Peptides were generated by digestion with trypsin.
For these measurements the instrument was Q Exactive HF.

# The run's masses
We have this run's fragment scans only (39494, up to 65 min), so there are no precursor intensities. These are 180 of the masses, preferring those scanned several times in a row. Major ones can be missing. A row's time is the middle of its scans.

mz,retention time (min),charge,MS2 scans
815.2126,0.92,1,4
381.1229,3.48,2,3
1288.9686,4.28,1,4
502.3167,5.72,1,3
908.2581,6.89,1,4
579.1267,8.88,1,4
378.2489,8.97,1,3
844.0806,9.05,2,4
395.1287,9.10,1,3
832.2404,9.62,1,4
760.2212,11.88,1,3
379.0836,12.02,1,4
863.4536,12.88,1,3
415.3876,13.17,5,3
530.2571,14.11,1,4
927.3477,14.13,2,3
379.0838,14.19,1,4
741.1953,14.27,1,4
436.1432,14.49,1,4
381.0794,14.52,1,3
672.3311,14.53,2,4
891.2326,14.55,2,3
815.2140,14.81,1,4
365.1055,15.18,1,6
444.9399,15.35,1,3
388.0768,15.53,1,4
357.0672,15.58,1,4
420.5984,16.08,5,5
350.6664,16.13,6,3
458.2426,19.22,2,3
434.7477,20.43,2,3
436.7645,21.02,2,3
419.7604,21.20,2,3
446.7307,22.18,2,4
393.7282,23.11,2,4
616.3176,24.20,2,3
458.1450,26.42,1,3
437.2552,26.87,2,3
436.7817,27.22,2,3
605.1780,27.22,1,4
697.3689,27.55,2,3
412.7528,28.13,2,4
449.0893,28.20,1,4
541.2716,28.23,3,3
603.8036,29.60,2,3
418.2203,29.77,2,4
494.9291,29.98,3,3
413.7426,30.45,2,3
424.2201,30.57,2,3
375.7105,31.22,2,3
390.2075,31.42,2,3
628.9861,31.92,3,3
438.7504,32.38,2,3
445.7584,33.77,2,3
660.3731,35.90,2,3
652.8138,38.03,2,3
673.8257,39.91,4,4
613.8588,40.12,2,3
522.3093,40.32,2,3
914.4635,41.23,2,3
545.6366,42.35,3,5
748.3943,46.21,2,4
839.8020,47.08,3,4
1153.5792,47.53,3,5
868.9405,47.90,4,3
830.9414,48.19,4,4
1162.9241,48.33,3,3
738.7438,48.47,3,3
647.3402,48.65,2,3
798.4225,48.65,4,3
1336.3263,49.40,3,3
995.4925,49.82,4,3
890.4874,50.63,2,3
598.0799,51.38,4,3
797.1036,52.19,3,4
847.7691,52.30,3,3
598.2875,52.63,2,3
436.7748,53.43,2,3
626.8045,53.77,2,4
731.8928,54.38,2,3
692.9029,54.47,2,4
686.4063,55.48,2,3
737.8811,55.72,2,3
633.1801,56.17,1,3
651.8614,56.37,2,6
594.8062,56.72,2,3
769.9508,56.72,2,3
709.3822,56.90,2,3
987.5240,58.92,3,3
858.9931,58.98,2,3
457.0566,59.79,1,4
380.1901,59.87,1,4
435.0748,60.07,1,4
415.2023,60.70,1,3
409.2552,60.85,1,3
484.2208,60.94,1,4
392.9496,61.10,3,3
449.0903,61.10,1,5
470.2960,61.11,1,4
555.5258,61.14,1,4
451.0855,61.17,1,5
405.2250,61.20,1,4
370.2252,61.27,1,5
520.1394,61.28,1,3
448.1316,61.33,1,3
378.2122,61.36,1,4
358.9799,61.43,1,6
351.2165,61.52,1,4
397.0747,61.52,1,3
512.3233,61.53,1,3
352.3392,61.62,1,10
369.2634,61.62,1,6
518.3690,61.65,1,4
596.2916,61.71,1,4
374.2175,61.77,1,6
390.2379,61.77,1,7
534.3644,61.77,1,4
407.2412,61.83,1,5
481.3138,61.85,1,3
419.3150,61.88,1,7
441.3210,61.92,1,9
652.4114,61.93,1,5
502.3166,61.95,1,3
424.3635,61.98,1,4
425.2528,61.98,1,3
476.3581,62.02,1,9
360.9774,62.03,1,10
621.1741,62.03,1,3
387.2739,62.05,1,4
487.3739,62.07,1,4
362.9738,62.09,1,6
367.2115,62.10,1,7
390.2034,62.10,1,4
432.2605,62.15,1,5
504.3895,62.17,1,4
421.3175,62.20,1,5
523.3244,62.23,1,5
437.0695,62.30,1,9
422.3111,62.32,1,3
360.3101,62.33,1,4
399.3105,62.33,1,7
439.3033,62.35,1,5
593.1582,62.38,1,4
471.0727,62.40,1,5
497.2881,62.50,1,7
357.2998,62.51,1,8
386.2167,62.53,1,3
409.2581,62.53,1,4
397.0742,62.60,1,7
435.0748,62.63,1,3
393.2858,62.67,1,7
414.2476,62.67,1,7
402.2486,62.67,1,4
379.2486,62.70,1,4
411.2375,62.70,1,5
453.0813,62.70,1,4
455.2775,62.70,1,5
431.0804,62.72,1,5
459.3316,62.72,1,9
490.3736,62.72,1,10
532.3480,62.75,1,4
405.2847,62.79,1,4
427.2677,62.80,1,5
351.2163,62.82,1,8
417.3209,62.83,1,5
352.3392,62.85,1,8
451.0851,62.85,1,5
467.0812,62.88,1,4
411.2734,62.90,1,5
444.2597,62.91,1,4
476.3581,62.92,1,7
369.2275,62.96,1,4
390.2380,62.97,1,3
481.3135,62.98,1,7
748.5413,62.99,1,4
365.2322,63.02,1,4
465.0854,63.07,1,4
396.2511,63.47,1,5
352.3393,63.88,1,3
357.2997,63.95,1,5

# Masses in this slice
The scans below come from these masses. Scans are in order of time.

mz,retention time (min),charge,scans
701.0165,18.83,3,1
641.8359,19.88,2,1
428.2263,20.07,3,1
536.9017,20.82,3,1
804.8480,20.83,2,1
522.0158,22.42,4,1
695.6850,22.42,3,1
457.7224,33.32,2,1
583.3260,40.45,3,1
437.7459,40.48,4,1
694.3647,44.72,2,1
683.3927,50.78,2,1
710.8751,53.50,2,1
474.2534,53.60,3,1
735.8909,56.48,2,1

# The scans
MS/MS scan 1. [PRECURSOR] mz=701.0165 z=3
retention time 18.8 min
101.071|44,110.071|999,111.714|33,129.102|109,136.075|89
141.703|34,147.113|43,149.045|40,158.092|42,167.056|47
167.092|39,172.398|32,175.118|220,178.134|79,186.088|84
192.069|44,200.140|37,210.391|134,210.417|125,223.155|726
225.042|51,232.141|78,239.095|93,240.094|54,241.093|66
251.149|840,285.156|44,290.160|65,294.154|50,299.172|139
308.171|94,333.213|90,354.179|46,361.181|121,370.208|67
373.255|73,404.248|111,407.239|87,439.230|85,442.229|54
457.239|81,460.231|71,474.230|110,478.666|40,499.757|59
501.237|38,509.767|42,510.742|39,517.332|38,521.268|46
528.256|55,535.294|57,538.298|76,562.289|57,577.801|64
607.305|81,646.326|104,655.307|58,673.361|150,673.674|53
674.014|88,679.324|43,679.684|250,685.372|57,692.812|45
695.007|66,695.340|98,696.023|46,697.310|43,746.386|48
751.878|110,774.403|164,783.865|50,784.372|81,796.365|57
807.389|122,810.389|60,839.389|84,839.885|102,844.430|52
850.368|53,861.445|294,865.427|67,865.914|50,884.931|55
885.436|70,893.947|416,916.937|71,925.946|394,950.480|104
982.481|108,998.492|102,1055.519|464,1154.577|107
Call: HLGVQGAM[Oxidation]HVGHSTGGGEVVR (confidence 0.99)
Fragment annotation:
immonium H 110.071
b2 251.149
a2 223.155
y11 1055.519
y19-CH4SO++ 893.947
y19++ 925.946
y9 861.445
precursor-CH4SO+++ 679.684
y1 175.118
y8 774.403
y7 673.361
y16-CH4SO++ 751.878
b9++ 474.230
y20++ 982.481
y12 1154.577
y13++ 646.326
y10 998.492
y17-NH3++ iso1 839.885
precursor-NH3+++ 695.340
b3 308.171
b4 407.239
int(QG) 186.088
y17-NH3++ 839.389
y16++ iso1 784.372
y3 373.255
y19-H2O++ 916.937
precursor-H2O+++ 695.007
b3-H2O 290.160
y12++ 577.801
b8 810.389
y10++ 499.757
b13-H2O++ 655.307
b5 535.294
y11++ 528.256
y9-NH3 844.430
int(HVG) 294.154
y16++ 783.865
b8-CH4SO 746.386
int(GVQ) 285.156
immonium Q 101.071
y1-NH3 158.092

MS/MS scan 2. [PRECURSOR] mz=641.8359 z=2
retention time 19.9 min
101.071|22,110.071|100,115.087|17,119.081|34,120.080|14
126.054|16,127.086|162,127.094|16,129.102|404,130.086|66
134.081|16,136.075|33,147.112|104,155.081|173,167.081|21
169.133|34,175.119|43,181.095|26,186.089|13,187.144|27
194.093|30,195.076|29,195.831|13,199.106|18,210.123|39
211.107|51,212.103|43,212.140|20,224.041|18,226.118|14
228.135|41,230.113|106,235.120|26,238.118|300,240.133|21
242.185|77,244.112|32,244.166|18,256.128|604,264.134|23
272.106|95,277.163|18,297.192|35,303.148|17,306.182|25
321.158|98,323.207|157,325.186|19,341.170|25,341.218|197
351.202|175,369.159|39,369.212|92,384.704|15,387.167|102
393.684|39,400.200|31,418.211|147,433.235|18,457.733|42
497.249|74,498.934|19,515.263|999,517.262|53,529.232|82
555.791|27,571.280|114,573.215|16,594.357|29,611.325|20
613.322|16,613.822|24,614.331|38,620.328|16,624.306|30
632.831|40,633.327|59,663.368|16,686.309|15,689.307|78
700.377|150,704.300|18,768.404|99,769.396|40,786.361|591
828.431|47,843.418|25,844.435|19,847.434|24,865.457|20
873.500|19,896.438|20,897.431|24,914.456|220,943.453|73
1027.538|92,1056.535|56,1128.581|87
Call: GPTIKPC[+71.0371]PPC[+71.0371]K (confidence 0.90)
Fragment annotation:
y4 515.263
b3 256.128
y6 786.361
y1-H2O 129.102
b3-H2O 238.118
y7 914.456
a4 341.218
b4-H2O 351.202
b2 155.081
a2 127.086
y3 418.211
y1 147.112
b7 768.404
y2 321.158
int(PC[+71.0371]) 272.106
y8 1027.538
b4 369.212
y9 1128.581
y5 689.307
int(IK) 242.185
y4-H2O 497.249
y1-NH3 130.086
precursor-H2O++ iso1 633.327
y7++ 457.733
a3 228.135
precursor-H2O++ 632.831
y6++ 393.684
int(PC[+71.0371]P) 369.159
int(PC[+71.0371]-CO) 244.112
y3-H2O 400.200
b6 594.357
y9-H2O++ 555.791
int(PT-H2O) 181.095
y7-NH3 897.431
b8 865.457
int(PT) 199.106
b8++ 433.235
y2-H2O 303.148
y10++ 613.322
b7++ 384.704

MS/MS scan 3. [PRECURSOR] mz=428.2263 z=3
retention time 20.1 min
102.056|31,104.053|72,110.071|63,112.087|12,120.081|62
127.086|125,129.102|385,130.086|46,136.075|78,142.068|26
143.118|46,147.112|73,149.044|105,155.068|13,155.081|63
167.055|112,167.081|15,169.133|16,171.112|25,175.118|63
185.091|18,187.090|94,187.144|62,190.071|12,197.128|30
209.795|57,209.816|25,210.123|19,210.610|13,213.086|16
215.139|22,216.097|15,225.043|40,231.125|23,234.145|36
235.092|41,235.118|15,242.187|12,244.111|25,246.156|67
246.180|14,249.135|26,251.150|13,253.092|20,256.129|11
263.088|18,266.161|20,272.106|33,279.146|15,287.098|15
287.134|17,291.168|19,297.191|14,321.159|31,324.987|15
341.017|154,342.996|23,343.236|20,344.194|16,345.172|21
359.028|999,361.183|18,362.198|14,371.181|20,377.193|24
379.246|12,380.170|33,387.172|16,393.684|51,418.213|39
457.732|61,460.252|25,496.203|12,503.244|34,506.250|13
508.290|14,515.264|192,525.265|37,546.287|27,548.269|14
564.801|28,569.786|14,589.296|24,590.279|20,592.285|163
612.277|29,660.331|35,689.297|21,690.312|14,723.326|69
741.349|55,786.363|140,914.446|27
The same neutral mass as scan 2, in a different charge state and at about the same time. The peaks in common include scan 2's y1, y2, y3, y4, y6, y6++, y7 and y7++.
Call: GPTIKPC[+71.0371]PPC[+71.0371]K (confidence 0.90)
Fragment annotation:
y1-H2O 129.102
y4 515.264
y6 786.363
a2 127.086
y1 147.112
b2 155.081
y7++ 457.732
y6++ 393.684
y1-NH3 130.086
y3 418.213
y2 321.159
y9++ 564.801
y7 914.446
b3 256.129
Probable co-eluting peptide: HNGAPAFSPDGSK, 3+, precursor 428.87. Ions: y2 234.145, y3 291.168, b4 380.170, y5 503.244, y6 590.279

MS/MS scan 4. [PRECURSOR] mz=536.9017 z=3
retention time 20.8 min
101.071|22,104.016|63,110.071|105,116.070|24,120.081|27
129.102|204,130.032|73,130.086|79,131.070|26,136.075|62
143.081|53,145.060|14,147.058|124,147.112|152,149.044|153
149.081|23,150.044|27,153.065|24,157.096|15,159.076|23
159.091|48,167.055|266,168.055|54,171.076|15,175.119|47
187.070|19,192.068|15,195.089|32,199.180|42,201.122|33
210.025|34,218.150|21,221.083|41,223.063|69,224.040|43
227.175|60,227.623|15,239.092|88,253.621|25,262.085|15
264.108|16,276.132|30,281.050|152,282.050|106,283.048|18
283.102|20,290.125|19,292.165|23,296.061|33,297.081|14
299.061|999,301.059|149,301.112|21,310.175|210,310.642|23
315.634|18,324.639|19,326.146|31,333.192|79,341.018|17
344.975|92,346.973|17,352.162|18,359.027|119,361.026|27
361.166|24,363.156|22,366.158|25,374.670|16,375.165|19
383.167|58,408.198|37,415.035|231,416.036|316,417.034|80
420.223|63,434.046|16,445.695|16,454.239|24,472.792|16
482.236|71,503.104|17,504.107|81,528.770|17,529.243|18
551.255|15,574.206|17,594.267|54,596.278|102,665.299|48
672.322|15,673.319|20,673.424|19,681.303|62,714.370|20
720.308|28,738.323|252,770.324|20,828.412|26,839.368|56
Call: STHGVNC[+71.0371]TGSC[+71.0371]SWK (confidence 0.90)
Fragment annotation:
y6 738.323
y1-H2O 129.102
y1 147.112
immonium H 110.071
b6 596.278
y2 333.192
y1-NH3 130.086
b5 482.236
y3 420.223
y5 681.303
b4 383.167
y7 839.368
y4 594.267
immonium W 159.091
int(HGVN) 408.198
b3 326.146
y6-H2O 720.308
a5 454.239
b7 770.324
b2-H2O 171.076

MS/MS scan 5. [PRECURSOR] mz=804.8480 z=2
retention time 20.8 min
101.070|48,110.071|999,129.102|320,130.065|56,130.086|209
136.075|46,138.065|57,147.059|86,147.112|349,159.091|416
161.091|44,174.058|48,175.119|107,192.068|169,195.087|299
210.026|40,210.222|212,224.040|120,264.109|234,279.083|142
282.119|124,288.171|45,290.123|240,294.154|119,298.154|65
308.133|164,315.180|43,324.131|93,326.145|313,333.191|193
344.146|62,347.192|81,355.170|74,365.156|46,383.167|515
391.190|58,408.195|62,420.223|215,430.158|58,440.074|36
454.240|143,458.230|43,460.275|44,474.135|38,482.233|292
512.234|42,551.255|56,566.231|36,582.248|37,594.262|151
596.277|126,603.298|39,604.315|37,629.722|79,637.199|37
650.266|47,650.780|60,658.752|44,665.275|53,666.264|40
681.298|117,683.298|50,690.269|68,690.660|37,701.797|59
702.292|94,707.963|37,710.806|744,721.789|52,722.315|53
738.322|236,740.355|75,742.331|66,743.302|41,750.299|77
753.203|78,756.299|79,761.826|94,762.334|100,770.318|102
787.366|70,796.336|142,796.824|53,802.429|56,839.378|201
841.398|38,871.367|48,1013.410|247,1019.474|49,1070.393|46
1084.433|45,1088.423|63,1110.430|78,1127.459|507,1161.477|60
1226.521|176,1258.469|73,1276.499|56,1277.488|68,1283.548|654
Same neutral mass as scan 4, at another charge and at about the same time. Shared peaks include scan 4's b7, y1, y2, y3, y4, y5, y6 and y7.
Call: STHGVNC[+71.0371]TGSC[+71.0371]SWK (confidence 0.90)
Fragment annotation:
immonium H 110.071
y12++ 710.806
y11 1283.548
b4 383.167
y9 1127.459
immonium W 159.091
y1 147.112
y1-H2O 129.102
b3 326.145
int(HG) 195.087
b5 482.233
y8 1013.410
y6 738.322
y3 420.223
y1-NH3 130.086
y7 839.378
y2 333.191
y10 1226.521
b3-H2O 308.133
y4 594.262
a5 454.240
precursor-NH3++ 796.336
b6 596.277
int(HGV) 294.154
y5 681.298
b7 770.318
y12-NH3++ 702.292
y9-NH3 1110.430
a4 355.170
a7 742.331
a3 298.154
int(HGVN) 408.195
y12-H2O++ 701.797
b12 1276.499
b8 871.367
b4-H2O 365.156
a2 161.091
y2-H2O 315.180

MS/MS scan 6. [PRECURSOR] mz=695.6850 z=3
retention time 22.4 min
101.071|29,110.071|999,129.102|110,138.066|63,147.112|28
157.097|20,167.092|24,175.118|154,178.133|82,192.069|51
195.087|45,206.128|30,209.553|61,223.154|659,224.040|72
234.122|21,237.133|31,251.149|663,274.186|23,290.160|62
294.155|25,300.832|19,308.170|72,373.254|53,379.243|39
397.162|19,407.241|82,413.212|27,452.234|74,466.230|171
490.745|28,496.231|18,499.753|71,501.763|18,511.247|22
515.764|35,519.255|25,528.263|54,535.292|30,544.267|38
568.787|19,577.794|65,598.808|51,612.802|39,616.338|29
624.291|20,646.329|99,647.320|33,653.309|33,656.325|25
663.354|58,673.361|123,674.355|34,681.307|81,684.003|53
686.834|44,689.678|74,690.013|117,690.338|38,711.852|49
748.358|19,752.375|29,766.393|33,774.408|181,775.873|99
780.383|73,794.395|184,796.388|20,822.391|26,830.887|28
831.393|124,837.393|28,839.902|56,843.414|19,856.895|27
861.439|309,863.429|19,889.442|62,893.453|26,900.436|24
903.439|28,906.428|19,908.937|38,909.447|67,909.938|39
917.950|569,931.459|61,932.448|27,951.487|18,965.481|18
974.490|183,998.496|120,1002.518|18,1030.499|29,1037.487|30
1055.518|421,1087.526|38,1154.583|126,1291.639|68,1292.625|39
Relative to scan 1, this peptide measures about 15.99 Da lighter. Recurring here: scan 1's y9, y10, y10++, y11, y11++, y12, y12++ and y13++. Moved by the same mass, divided by the ion's charge: that scan's b8 to 794.395, b9++ to 466.230, y16++ to 775.873, y19++ to 917.950, y20++ to 974.490.
Call: HLGVQGAMHVGHSTGGGEVVR (confidence 0.99)
Fragment annotation:
immonium H 110.071
b2 251.149
a2 223.154
y19++ 917.950
y11 1055.518
y9 861.439
b8 794.395
y20++ 974.490
y8 774.408
b9++ 466.230
y1 175.118
y12 1154.583
y17-NH3++ 831.393
y7 673.361
y10 998.496
precursor-NH3+++ 690.013
int(GV-CO) 129.102
y13++ 646.329
y16++ 775.873
b4 407.241
precursor-H2O+++ 689.678
b3 308.170
y10++ 499.753
y13 1291.639
y12++ 577.794
b3-H2O 290.160
y18++ 889.442
b9 931.459
b7 663.354
y17++ 839.902
y11++ 528.263
y3 373.254
y14++ 711.852
int(GH) 195.087
b12++ 612.802
a4 379.243
y19-H2O++ 908.937
b10++ 515.764
b13-H2O++ 647.320
int(HV) 237.133
b5 535.292
y6 616.338
immonium Q 101.071
y10-H2O++ 490.745
b18++ 856.895
b13++ 656.325
y11-H2O++ 519.255
int(HVG) 294.155
int(GH-CO) 167.092
y2 274.186
int(GV) 157.097
int(GAMH) 397.162
y12-H2O++ 568.787
b19++ 906.428
y20-H2O++ 965.481

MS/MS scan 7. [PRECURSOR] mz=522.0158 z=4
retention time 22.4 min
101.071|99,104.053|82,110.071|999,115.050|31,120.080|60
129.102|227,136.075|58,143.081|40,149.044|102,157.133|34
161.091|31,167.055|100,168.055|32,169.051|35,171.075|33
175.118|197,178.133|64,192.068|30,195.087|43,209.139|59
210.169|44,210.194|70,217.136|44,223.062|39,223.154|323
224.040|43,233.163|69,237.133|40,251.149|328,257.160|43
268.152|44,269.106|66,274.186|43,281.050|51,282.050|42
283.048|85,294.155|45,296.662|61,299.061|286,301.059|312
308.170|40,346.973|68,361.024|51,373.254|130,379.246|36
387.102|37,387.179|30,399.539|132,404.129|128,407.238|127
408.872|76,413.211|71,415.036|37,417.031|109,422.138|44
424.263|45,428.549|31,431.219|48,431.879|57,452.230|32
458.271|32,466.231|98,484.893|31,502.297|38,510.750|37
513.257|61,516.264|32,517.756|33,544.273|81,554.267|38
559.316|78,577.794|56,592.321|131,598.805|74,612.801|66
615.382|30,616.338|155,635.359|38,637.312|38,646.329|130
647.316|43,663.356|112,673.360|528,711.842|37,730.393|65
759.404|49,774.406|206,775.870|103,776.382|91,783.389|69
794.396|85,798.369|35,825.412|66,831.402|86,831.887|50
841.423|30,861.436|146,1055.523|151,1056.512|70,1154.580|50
The same neutral mass as scan 6, in a different charge state and at about the same time. The peaks in common include scan 6's y8, y9, y11, y12, y12++, y13++, y14++ and y16++.
Call: HLGVQGAMHVGHSTGGGEVVR (confidence 0.99)
Fragment annotation:
immonium H 110.071
y7 673.360
b2 251.149
a2 223.154
y8 774.406
y1 175.118
y6 616.338
y11 1055.523
y9 861.436
b6 592.321
y3 373.254
y13++ 646.329
b4 407.238
b7 663.356
y16++ 775.870
immonium Q 101.071
b9++ 466.231
b8-H2O 776.382
y17-NH3++ 831.402
b8 794.396
immonium M 104.053
b11++ 544.273
y5 559.316
b12+++ 408.872
int(MH) 269.106
b12++ 612.801
b6++ 296.662
int(HV-CO) 209.139
y12++ 577.794
y12 1154.580
y9++ 431.219
int(HVG) 294.155
b5++ 268.152
y2 274.186
b13-H2O++ 647.316
int(GH) 195.087
y2-NH3 257.160
int(HV) 237.133
b3 308.170
a7 635.359
y13-H2O++ 637.312
y4 502.297
y14++ 711.842
a4 379.246
precursor-NH3++++ 517.756
int(GG) 115.050

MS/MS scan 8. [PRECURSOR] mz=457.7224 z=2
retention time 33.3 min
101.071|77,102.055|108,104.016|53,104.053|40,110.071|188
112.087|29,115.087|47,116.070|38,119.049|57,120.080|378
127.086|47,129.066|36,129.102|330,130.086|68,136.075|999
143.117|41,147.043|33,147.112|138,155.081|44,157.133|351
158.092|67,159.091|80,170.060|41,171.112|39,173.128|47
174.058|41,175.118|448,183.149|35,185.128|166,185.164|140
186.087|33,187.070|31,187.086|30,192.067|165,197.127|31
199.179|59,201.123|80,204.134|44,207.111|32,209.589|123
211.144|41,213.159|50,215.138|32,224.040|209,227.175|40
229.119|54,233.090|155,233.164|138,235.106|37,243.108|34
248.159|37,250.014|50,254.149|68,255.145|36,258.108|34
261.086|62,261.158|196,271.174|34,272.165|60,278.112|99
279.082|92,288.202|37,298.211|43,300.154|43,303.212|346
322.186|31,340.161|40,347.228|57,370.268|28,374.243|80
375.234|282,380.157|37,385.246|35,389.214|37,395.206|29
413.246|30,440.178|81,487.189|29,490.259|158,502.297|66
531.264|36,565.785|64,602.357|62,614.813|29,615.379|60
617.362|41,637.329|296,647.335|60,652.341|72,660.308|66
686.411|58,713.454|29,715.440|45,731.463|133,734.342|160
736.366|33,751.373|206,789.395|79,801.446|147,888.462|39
Call: YNFDSIR (confidence 0.99)
Fragment annotation:
immonium Y 136.075
y1 175.118
immonium F 120.080
y5 637.329
y3 375.234
y6 751.373
y6-NH3 734.342
y4 490.259
b2 278.112
y1-NH3 158.092
b2-NH3 261.086
y2 288.202
y2-NH3 271.174
immonium R-NH3 112.087

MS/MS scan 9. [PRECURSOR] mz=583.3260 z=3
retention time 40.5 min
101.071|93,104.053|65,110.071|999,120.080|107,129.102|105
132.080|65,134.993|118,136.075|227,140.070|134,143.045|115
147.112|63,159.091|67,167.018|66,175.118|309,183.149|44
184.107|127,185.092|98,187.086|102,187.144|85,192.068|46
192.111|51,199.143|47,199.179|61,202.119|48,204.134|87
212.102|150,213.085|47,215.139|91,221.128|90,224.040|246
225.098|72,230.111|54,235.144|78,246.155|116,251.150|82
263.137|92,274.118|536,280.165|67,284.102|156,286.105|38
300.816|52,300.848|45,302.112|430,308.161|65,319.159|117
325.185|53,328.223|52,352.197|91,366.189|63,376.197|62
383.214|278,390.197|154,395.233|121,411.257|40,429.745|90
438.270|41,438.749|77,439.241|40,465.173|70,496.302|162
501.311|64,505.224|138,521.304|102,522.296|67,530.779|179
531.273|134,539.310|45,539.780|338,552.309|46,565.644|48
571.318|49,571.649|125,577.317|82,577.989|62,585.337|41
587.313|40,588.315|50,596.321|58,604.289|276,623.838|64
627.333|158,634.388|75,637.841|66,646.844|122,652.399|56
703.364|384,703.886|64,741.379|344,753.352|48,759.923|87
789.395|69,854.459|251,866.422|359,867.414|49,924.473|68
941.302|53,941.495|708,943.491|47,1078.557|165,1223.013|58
Call: QTLLTLHSLNMLHAR (confidence 0.99)
Fragment annotation:
immonium H 110.071
y8 941.495
y6 741.379
y9++ 539.780
y1 175.118
y3 383.214
y7 854.459
y9-H2O++ 530.779
y9 1078.557
y4 496.302
y5 627.333
b2-H2O 212.102
y9-NH3++ 531.273
y11++ 646.844
b7-H2O++ 395.233
y2 246.155
a1 101.071
int(TL) 215.139
int(TLH) 352.197
y13++ 759.923
int(TL-CO) 187.144
int(LH) 251.150
precursor-H2O+++ 577.317
b8-H2O++ 438.749
int(HS) 225.098
y8-NH3 924.473
y11-H2O++ 637.841
immonium M 104.053
y3-NH3 366.189
y10++ 596.321
b6-H2O 652.399
b2 230.111
b3-H2O 325.185
int(TLL) 328.223
y3++ 192.111
a2 202.119
b2-NH3 213.085
b10-H2O++ 552.309
b5-H2O 539.310
b4-H2O 438.270
b8-NH3++ 439.241
y10-H2O++ 587.313
Probable co-eluting peptide: DWYVVDADGK, 2+, precursor 584.27. Ions: y1 147.112, y2 204.134, b2 302.112, y3 319.159, y4 390.197, b3 465.173, y5 505.224, y6 604.289, y8 866.422

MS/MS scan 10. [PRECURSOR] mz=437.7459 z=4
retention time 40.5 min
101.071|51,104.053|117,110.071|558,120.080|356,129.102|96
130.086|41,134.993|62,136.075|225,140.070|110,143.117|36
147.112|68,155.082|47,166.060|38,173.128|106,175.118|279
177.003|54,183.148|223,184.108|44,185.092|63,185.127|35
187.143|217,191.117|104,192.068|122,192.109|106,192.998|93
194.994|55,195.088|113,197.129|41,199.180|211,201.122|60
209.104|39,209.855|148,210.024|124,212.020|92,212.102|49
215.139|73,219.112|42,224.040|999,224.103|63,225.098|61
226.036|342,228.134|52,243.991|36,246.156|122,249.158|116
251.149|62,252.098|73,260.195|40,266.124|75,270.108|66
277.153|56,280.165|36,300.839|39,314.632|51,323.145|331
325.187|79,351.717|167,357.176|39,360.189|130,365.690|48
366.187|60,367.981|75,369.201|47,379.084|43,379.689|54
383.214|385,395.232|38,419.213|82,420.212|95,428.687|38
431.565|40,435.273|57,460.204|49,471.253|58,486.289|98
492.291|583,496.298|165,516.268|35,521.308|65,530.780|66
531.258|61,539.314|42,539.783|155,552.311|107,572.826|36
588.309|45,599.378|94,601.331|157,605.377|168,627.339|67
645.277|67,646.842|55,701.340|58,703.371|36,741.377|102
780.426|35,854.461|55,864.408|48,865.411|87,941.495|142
The same neutral mass as scan 9, in a different charge state and at about the same time. Recurring here: scan 9's y3++, y4, y5, y6, y7, y8, y9++ and y11++.
Call: QTLLTLHSLNMLHAR (confidence 0.99)
Fragment annotation:
immonium H 110.071
y3 383.214
y1 175.118
y4 496.298
y9++ 539.783
y8 941.495
y9+++ 360.189
y2 246.156
immonium M 104.053
b10-H2O++ 552.311
y3++ 192.109
y6 741.377
b3-H2O 325.187
y5 627.339
y9-H2O++ 530.780
y3-NH3 366.187
y8++ 471.253
y7 854.461
y11++ 646.842
a1 101.071
b2-H2O 212.102
b5-H2O 539.314
y11+++ 431.565
b7-H2O++ 395.232

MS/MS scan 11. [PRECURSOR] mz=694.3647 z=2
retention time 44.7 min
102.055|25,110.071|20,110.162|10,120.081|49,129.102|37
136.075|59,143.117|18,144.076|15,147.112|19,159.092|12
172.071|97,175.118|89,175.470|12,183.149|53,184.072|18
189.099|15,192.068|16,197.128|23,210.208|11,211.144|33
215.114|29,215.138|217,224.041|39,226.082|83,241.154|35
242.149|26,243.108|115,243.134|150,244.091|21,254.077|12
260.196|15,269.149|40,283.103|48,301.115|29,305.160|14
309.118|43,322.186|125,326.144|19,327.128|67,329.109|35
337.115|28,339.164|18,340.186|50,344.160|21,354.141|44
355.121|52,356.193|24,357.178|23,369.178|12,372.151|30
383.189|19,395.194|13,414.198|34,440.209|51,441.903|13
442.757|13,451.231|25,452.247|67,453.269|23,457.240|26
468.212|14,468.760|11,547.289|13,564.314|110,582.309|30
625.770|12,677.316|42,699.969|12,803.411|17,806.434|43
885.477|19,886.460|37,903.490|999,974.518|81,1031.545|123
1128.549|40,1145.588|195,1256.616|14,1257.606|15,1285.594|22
Call: LENGAPLELEFR (confidence 0.99)
Fragment annotation:
y7 903.490
a2 215.138
y10 1145.588
b2 243.134
y2 322.186
y9 1031.545
int(NGA) 243.108
y4 564.314
int(NG) 172.071
y1 175.118
int(EN-H2O) 226.082
y8 974.518
y7++ 452.247
int(PL-CO) 183.149
int(PLE) 340.186
immonium F 120.081
int(ENG-H2O) 283.103
y6 806.434
y10-NH3 1128.549
y7-NH3 886.460
b4 414.198
int(PL) 211.144
int(PLELE) 582.309
int(ENGA) 372.151
int(ENG) 301.115
y3 451.231
immonium E 102.055
int(PLEL) 453.269
b3 357.178
int(EN) 244.091
y7-H2O 885.477
b3-H2O 339.164
y11-NH3 1257.606
int(NG-CO) 144.076
b5-NH3 468.212
y11-H2O 1256.616
y2-NH3 305.160
y4-NH3 547.289

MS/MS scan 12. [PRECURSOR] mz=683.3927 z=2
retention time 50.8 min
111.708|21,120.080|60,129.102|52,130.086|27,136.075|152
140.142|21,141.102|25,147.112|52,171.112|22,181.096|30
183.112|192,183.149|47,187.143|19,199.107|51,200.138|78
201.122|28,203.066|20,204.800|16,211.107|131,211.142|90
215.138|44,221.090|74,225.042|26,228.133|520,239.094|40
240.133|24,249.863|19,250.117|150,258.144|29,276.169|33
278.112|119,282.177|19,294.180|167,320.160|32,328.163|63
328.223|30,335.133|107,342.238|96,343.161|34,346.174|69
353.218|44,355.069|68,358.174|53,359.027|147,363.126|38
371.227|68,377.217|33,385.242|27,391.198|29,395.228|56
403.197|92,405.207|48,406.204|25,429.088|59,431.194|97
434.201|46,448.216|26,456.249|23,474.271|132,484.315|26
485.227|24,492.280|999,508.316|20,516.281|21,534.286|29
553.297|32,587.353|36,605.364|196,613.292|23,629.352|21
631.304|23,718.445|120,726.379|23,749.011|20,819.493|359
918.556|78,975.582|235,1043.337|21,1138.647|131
Call: INYGVTLLPTFK (confidence 0.99)
Fragment annotation:
y4 492.280
b2 228.133
y7 819.493
y9 975.582
y5 605.364
int(VT-H2O) 183.112
y2 294.180
immonium Y 136.075
int(NY-CO) 250.117
y4-H2O 474.271
b2-NH3 211.107
y10 1138.647
y6 718.445
int(NY) 278.112
int(NYG) 335.133
b4-NH3 431.194
int(LP) 211.142
a2 200.138
y8 918.556
int(YG) 221.090
int(PTF) 346.174
int(GVTL) 371.227
int(PTF-H2O) 328.163
immonium F 120.080
y3 395.228
y1-H2O 129.102
y1 147.112
int(PT) 199.107
int(LP-CO) 183.149
int(NYGV) 434.201
int(TL) 215.138
y5-H2O 587.353
y2-H2O 276.169
y3-H2O 377.217
int(YGV) 320.160
int(TLL) 328.223
int(PT-H2O) 181.096
b3 391.198
int(GVT) 258.144
int(VT) 201.122
y1-NH3 130.086
b4 448.216
int(GVT-H2O) 240.133
b6-NH3 631.304
int(PT-CO) 171.112
int(TL-CO) 187.143

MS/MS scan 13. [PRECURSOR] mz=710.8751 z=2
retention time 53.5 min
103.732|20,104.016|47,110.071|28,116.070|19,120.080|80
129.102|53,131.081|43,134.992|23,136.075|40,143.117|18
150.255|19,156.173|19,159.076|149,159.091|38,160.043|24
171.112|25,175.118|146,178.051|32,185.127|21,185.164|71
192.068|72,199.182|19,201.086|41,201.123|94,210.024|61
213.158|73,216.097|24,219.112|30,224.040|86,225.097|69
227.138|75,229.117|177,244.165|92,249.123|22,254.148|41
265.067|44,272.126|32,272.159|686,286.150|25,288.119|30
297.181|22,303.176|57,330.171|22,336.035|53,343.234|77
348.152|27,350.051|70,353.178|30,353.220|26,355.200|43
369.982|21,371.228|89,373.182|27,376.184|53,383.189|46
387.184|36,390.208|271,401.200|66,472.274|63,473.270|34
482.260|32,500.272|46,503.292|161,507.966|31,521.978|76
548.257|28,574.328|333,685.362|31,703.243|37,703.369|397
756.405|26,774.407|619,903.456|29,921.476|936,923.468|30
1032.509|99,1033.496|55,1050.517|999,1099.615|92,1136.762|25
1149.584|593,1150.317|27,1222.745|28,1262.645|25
Call: TGIVEFAEALSQR (confidence 0.99)
Fragment annotation:
y9 1050.517
y8 921.476
b3 272.159
y7 774.407
y10 1149.584
y6 703.369
y5 574.328
y3 390.208
int(VE) 229.117
y4 503.292
b2 159.076
y1 175.118
y9-H2O 1032.509
int(LS) 201.123
a3 244.165
b4 371.228
immonium F 120.080
a4 343.234
int(IV) 213.158
int(IV-CO) 185.164
int(EALS) 401.200
a5 472.274
y2 303.176
y9-NH3 1033.496
int(VEF) 376.184
b5 500.272
a2 131.081
int(AE) 201.086
b3-H2O 254.148
b5-H2O 482.260
y6-H2O 685.362
int(FA) 219.112
y8-H2O 903.456
int(EFA) 348.152
y3-NH3 373.182
b4-H2O 353.220
y2-NH3 286.150
int(GI) 171.112
int(SQ) 216.097
int(AL) 185.127
int(GI-CO) 143.117

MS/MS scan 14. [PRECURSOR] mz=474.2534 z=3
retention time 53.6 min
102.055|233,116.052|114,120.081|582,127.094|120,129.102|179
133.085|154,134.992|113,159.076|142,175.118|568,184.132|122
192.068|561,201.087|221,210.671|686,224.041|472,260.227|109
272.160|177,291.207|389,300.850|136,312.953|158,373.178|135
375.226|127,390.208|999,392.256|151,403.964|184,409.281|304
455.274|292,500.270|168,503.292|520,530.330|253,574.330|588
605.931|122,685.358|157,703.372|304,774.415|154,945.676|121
The same neutral mass as scan 13, in a different charge state and at about the same time. Recurring here: scan 13's b3, b5, y1, y3, y4, y5, y6 and y7.
Call: TGIVEFAEALSQR (confidence 0.99)
Fragment annotation:
y3 390.208
y5 574.330
immonium F 120.081
y1 175.118
y4 503.292
y6 703.372
immonium E 102.055
int(AE) 201.087
b3 272.160
b5 500.270
y6-H2O 685.358
y7 774.415
b2 159.076
y3-NH3 373.178

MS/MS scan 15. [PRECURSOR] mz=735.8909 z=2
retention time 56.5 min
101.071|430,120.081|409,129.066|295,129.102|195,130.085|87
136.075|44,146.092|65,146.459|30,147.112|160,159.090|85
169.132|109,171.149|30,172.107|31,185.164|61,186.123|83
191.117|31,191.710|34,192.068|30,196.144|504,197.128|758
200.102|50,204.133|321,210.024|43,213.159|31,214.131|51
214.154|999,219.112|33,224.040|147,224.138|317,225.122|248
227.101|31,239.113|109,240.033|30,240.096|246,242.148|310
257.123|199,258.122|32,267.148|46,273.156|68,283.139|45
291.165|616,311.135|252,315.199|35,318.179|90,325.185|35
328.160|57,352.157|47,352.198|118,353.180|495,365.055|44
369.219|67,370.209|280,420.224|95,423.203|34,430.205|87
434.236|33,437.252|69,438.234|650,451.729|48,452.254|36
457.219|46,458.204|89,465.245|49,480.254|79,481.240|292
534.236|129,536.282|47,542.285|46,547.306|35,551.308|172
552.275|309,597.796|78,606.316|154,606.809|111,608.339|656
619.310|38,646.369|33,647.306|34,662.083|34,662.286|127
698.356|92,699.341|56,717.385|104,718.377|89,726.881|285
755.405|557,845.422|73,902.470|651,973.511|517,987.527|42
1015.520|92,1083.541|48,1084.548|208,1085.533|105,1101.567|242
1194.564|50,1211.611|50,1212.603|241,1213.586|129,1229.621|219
Call: QIQQAFFGLFSGK (confidence 0.99)
Fragment annotation:
a2 214.154
y6 608.339
y8 902.470
y4 438.234
y3 291.165
y7 755.405
y9 973.511
b3-NH3 353.180
a1 101.071
immonium F 120.081
y2 204.133
b2-H2O 224.138
b2 242.148
b5-NH3 552.275
b4-NH3 481.240
precursor-H2O++ 726.881
b3 370.209
b2-NH3 225.122
y10 1101.567
y11-NH3 1212.603
y11 1229.621
y10-NH3 1084.548
int(QQ) 257.123
y1-H2O 129.102
y1 147.112
y11-H2O++ 606.316
b3-H2O 352.198
y11-NH3++ 606.809
y4-H2O 420.224
b6-H2O 698.356
int(FGL) 318.179
y1-NH3 130.085
y2-H2O 186.123
b4-H2O 480.254
b7-H2O 845.422
y3-H2O 273.156
int(QQA) 328.160
b6-NH3 699.341
int(QA) 200.102
y11-H2O 1211.611
int(FFGL) 465.245
y10-H2O++ 542.285
int(AFFG) 423.203
int(AF) 219.112
int(QA-CO) 172.107
int(AF-CO) 191.117

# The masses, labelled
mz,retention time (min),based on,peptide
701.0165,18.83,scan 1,HLGVQGAM[Oxidation]HVGHSTGGGEVVR
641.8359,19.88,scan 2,GPTIKPC[+71.0371]PPC[+71.0371]K
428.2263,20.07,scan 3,GPTIKPC[+71.0371]PPC[+71.0371]K
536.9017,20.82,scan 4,STHGVNC[+71.0371]TGSC[+71.0371]SWK
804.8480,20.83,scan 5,STHGVNC[+71.0371]TGSC[+71.0371]SWK
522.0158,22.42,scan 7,HLGVQGAMHVGHSTGGGEVVR
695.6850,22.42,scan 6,HLGVQGAMHVGHSTGGGEVVR
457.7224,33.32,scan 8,YNFDSIR
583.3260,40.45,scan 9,QTLLTLHSLNMLHAR
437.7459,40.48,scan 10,QTLLTLHSLNMLHAR
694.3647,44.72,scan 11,LENGAPLELEFR
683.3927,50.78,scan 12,INYGVTLLPTFK
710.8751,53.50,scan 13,TGIVEFAEALSQR
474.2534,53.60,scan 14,TGIVEFAEALSQR
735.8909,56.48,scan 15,QIQQAFFGLFSGK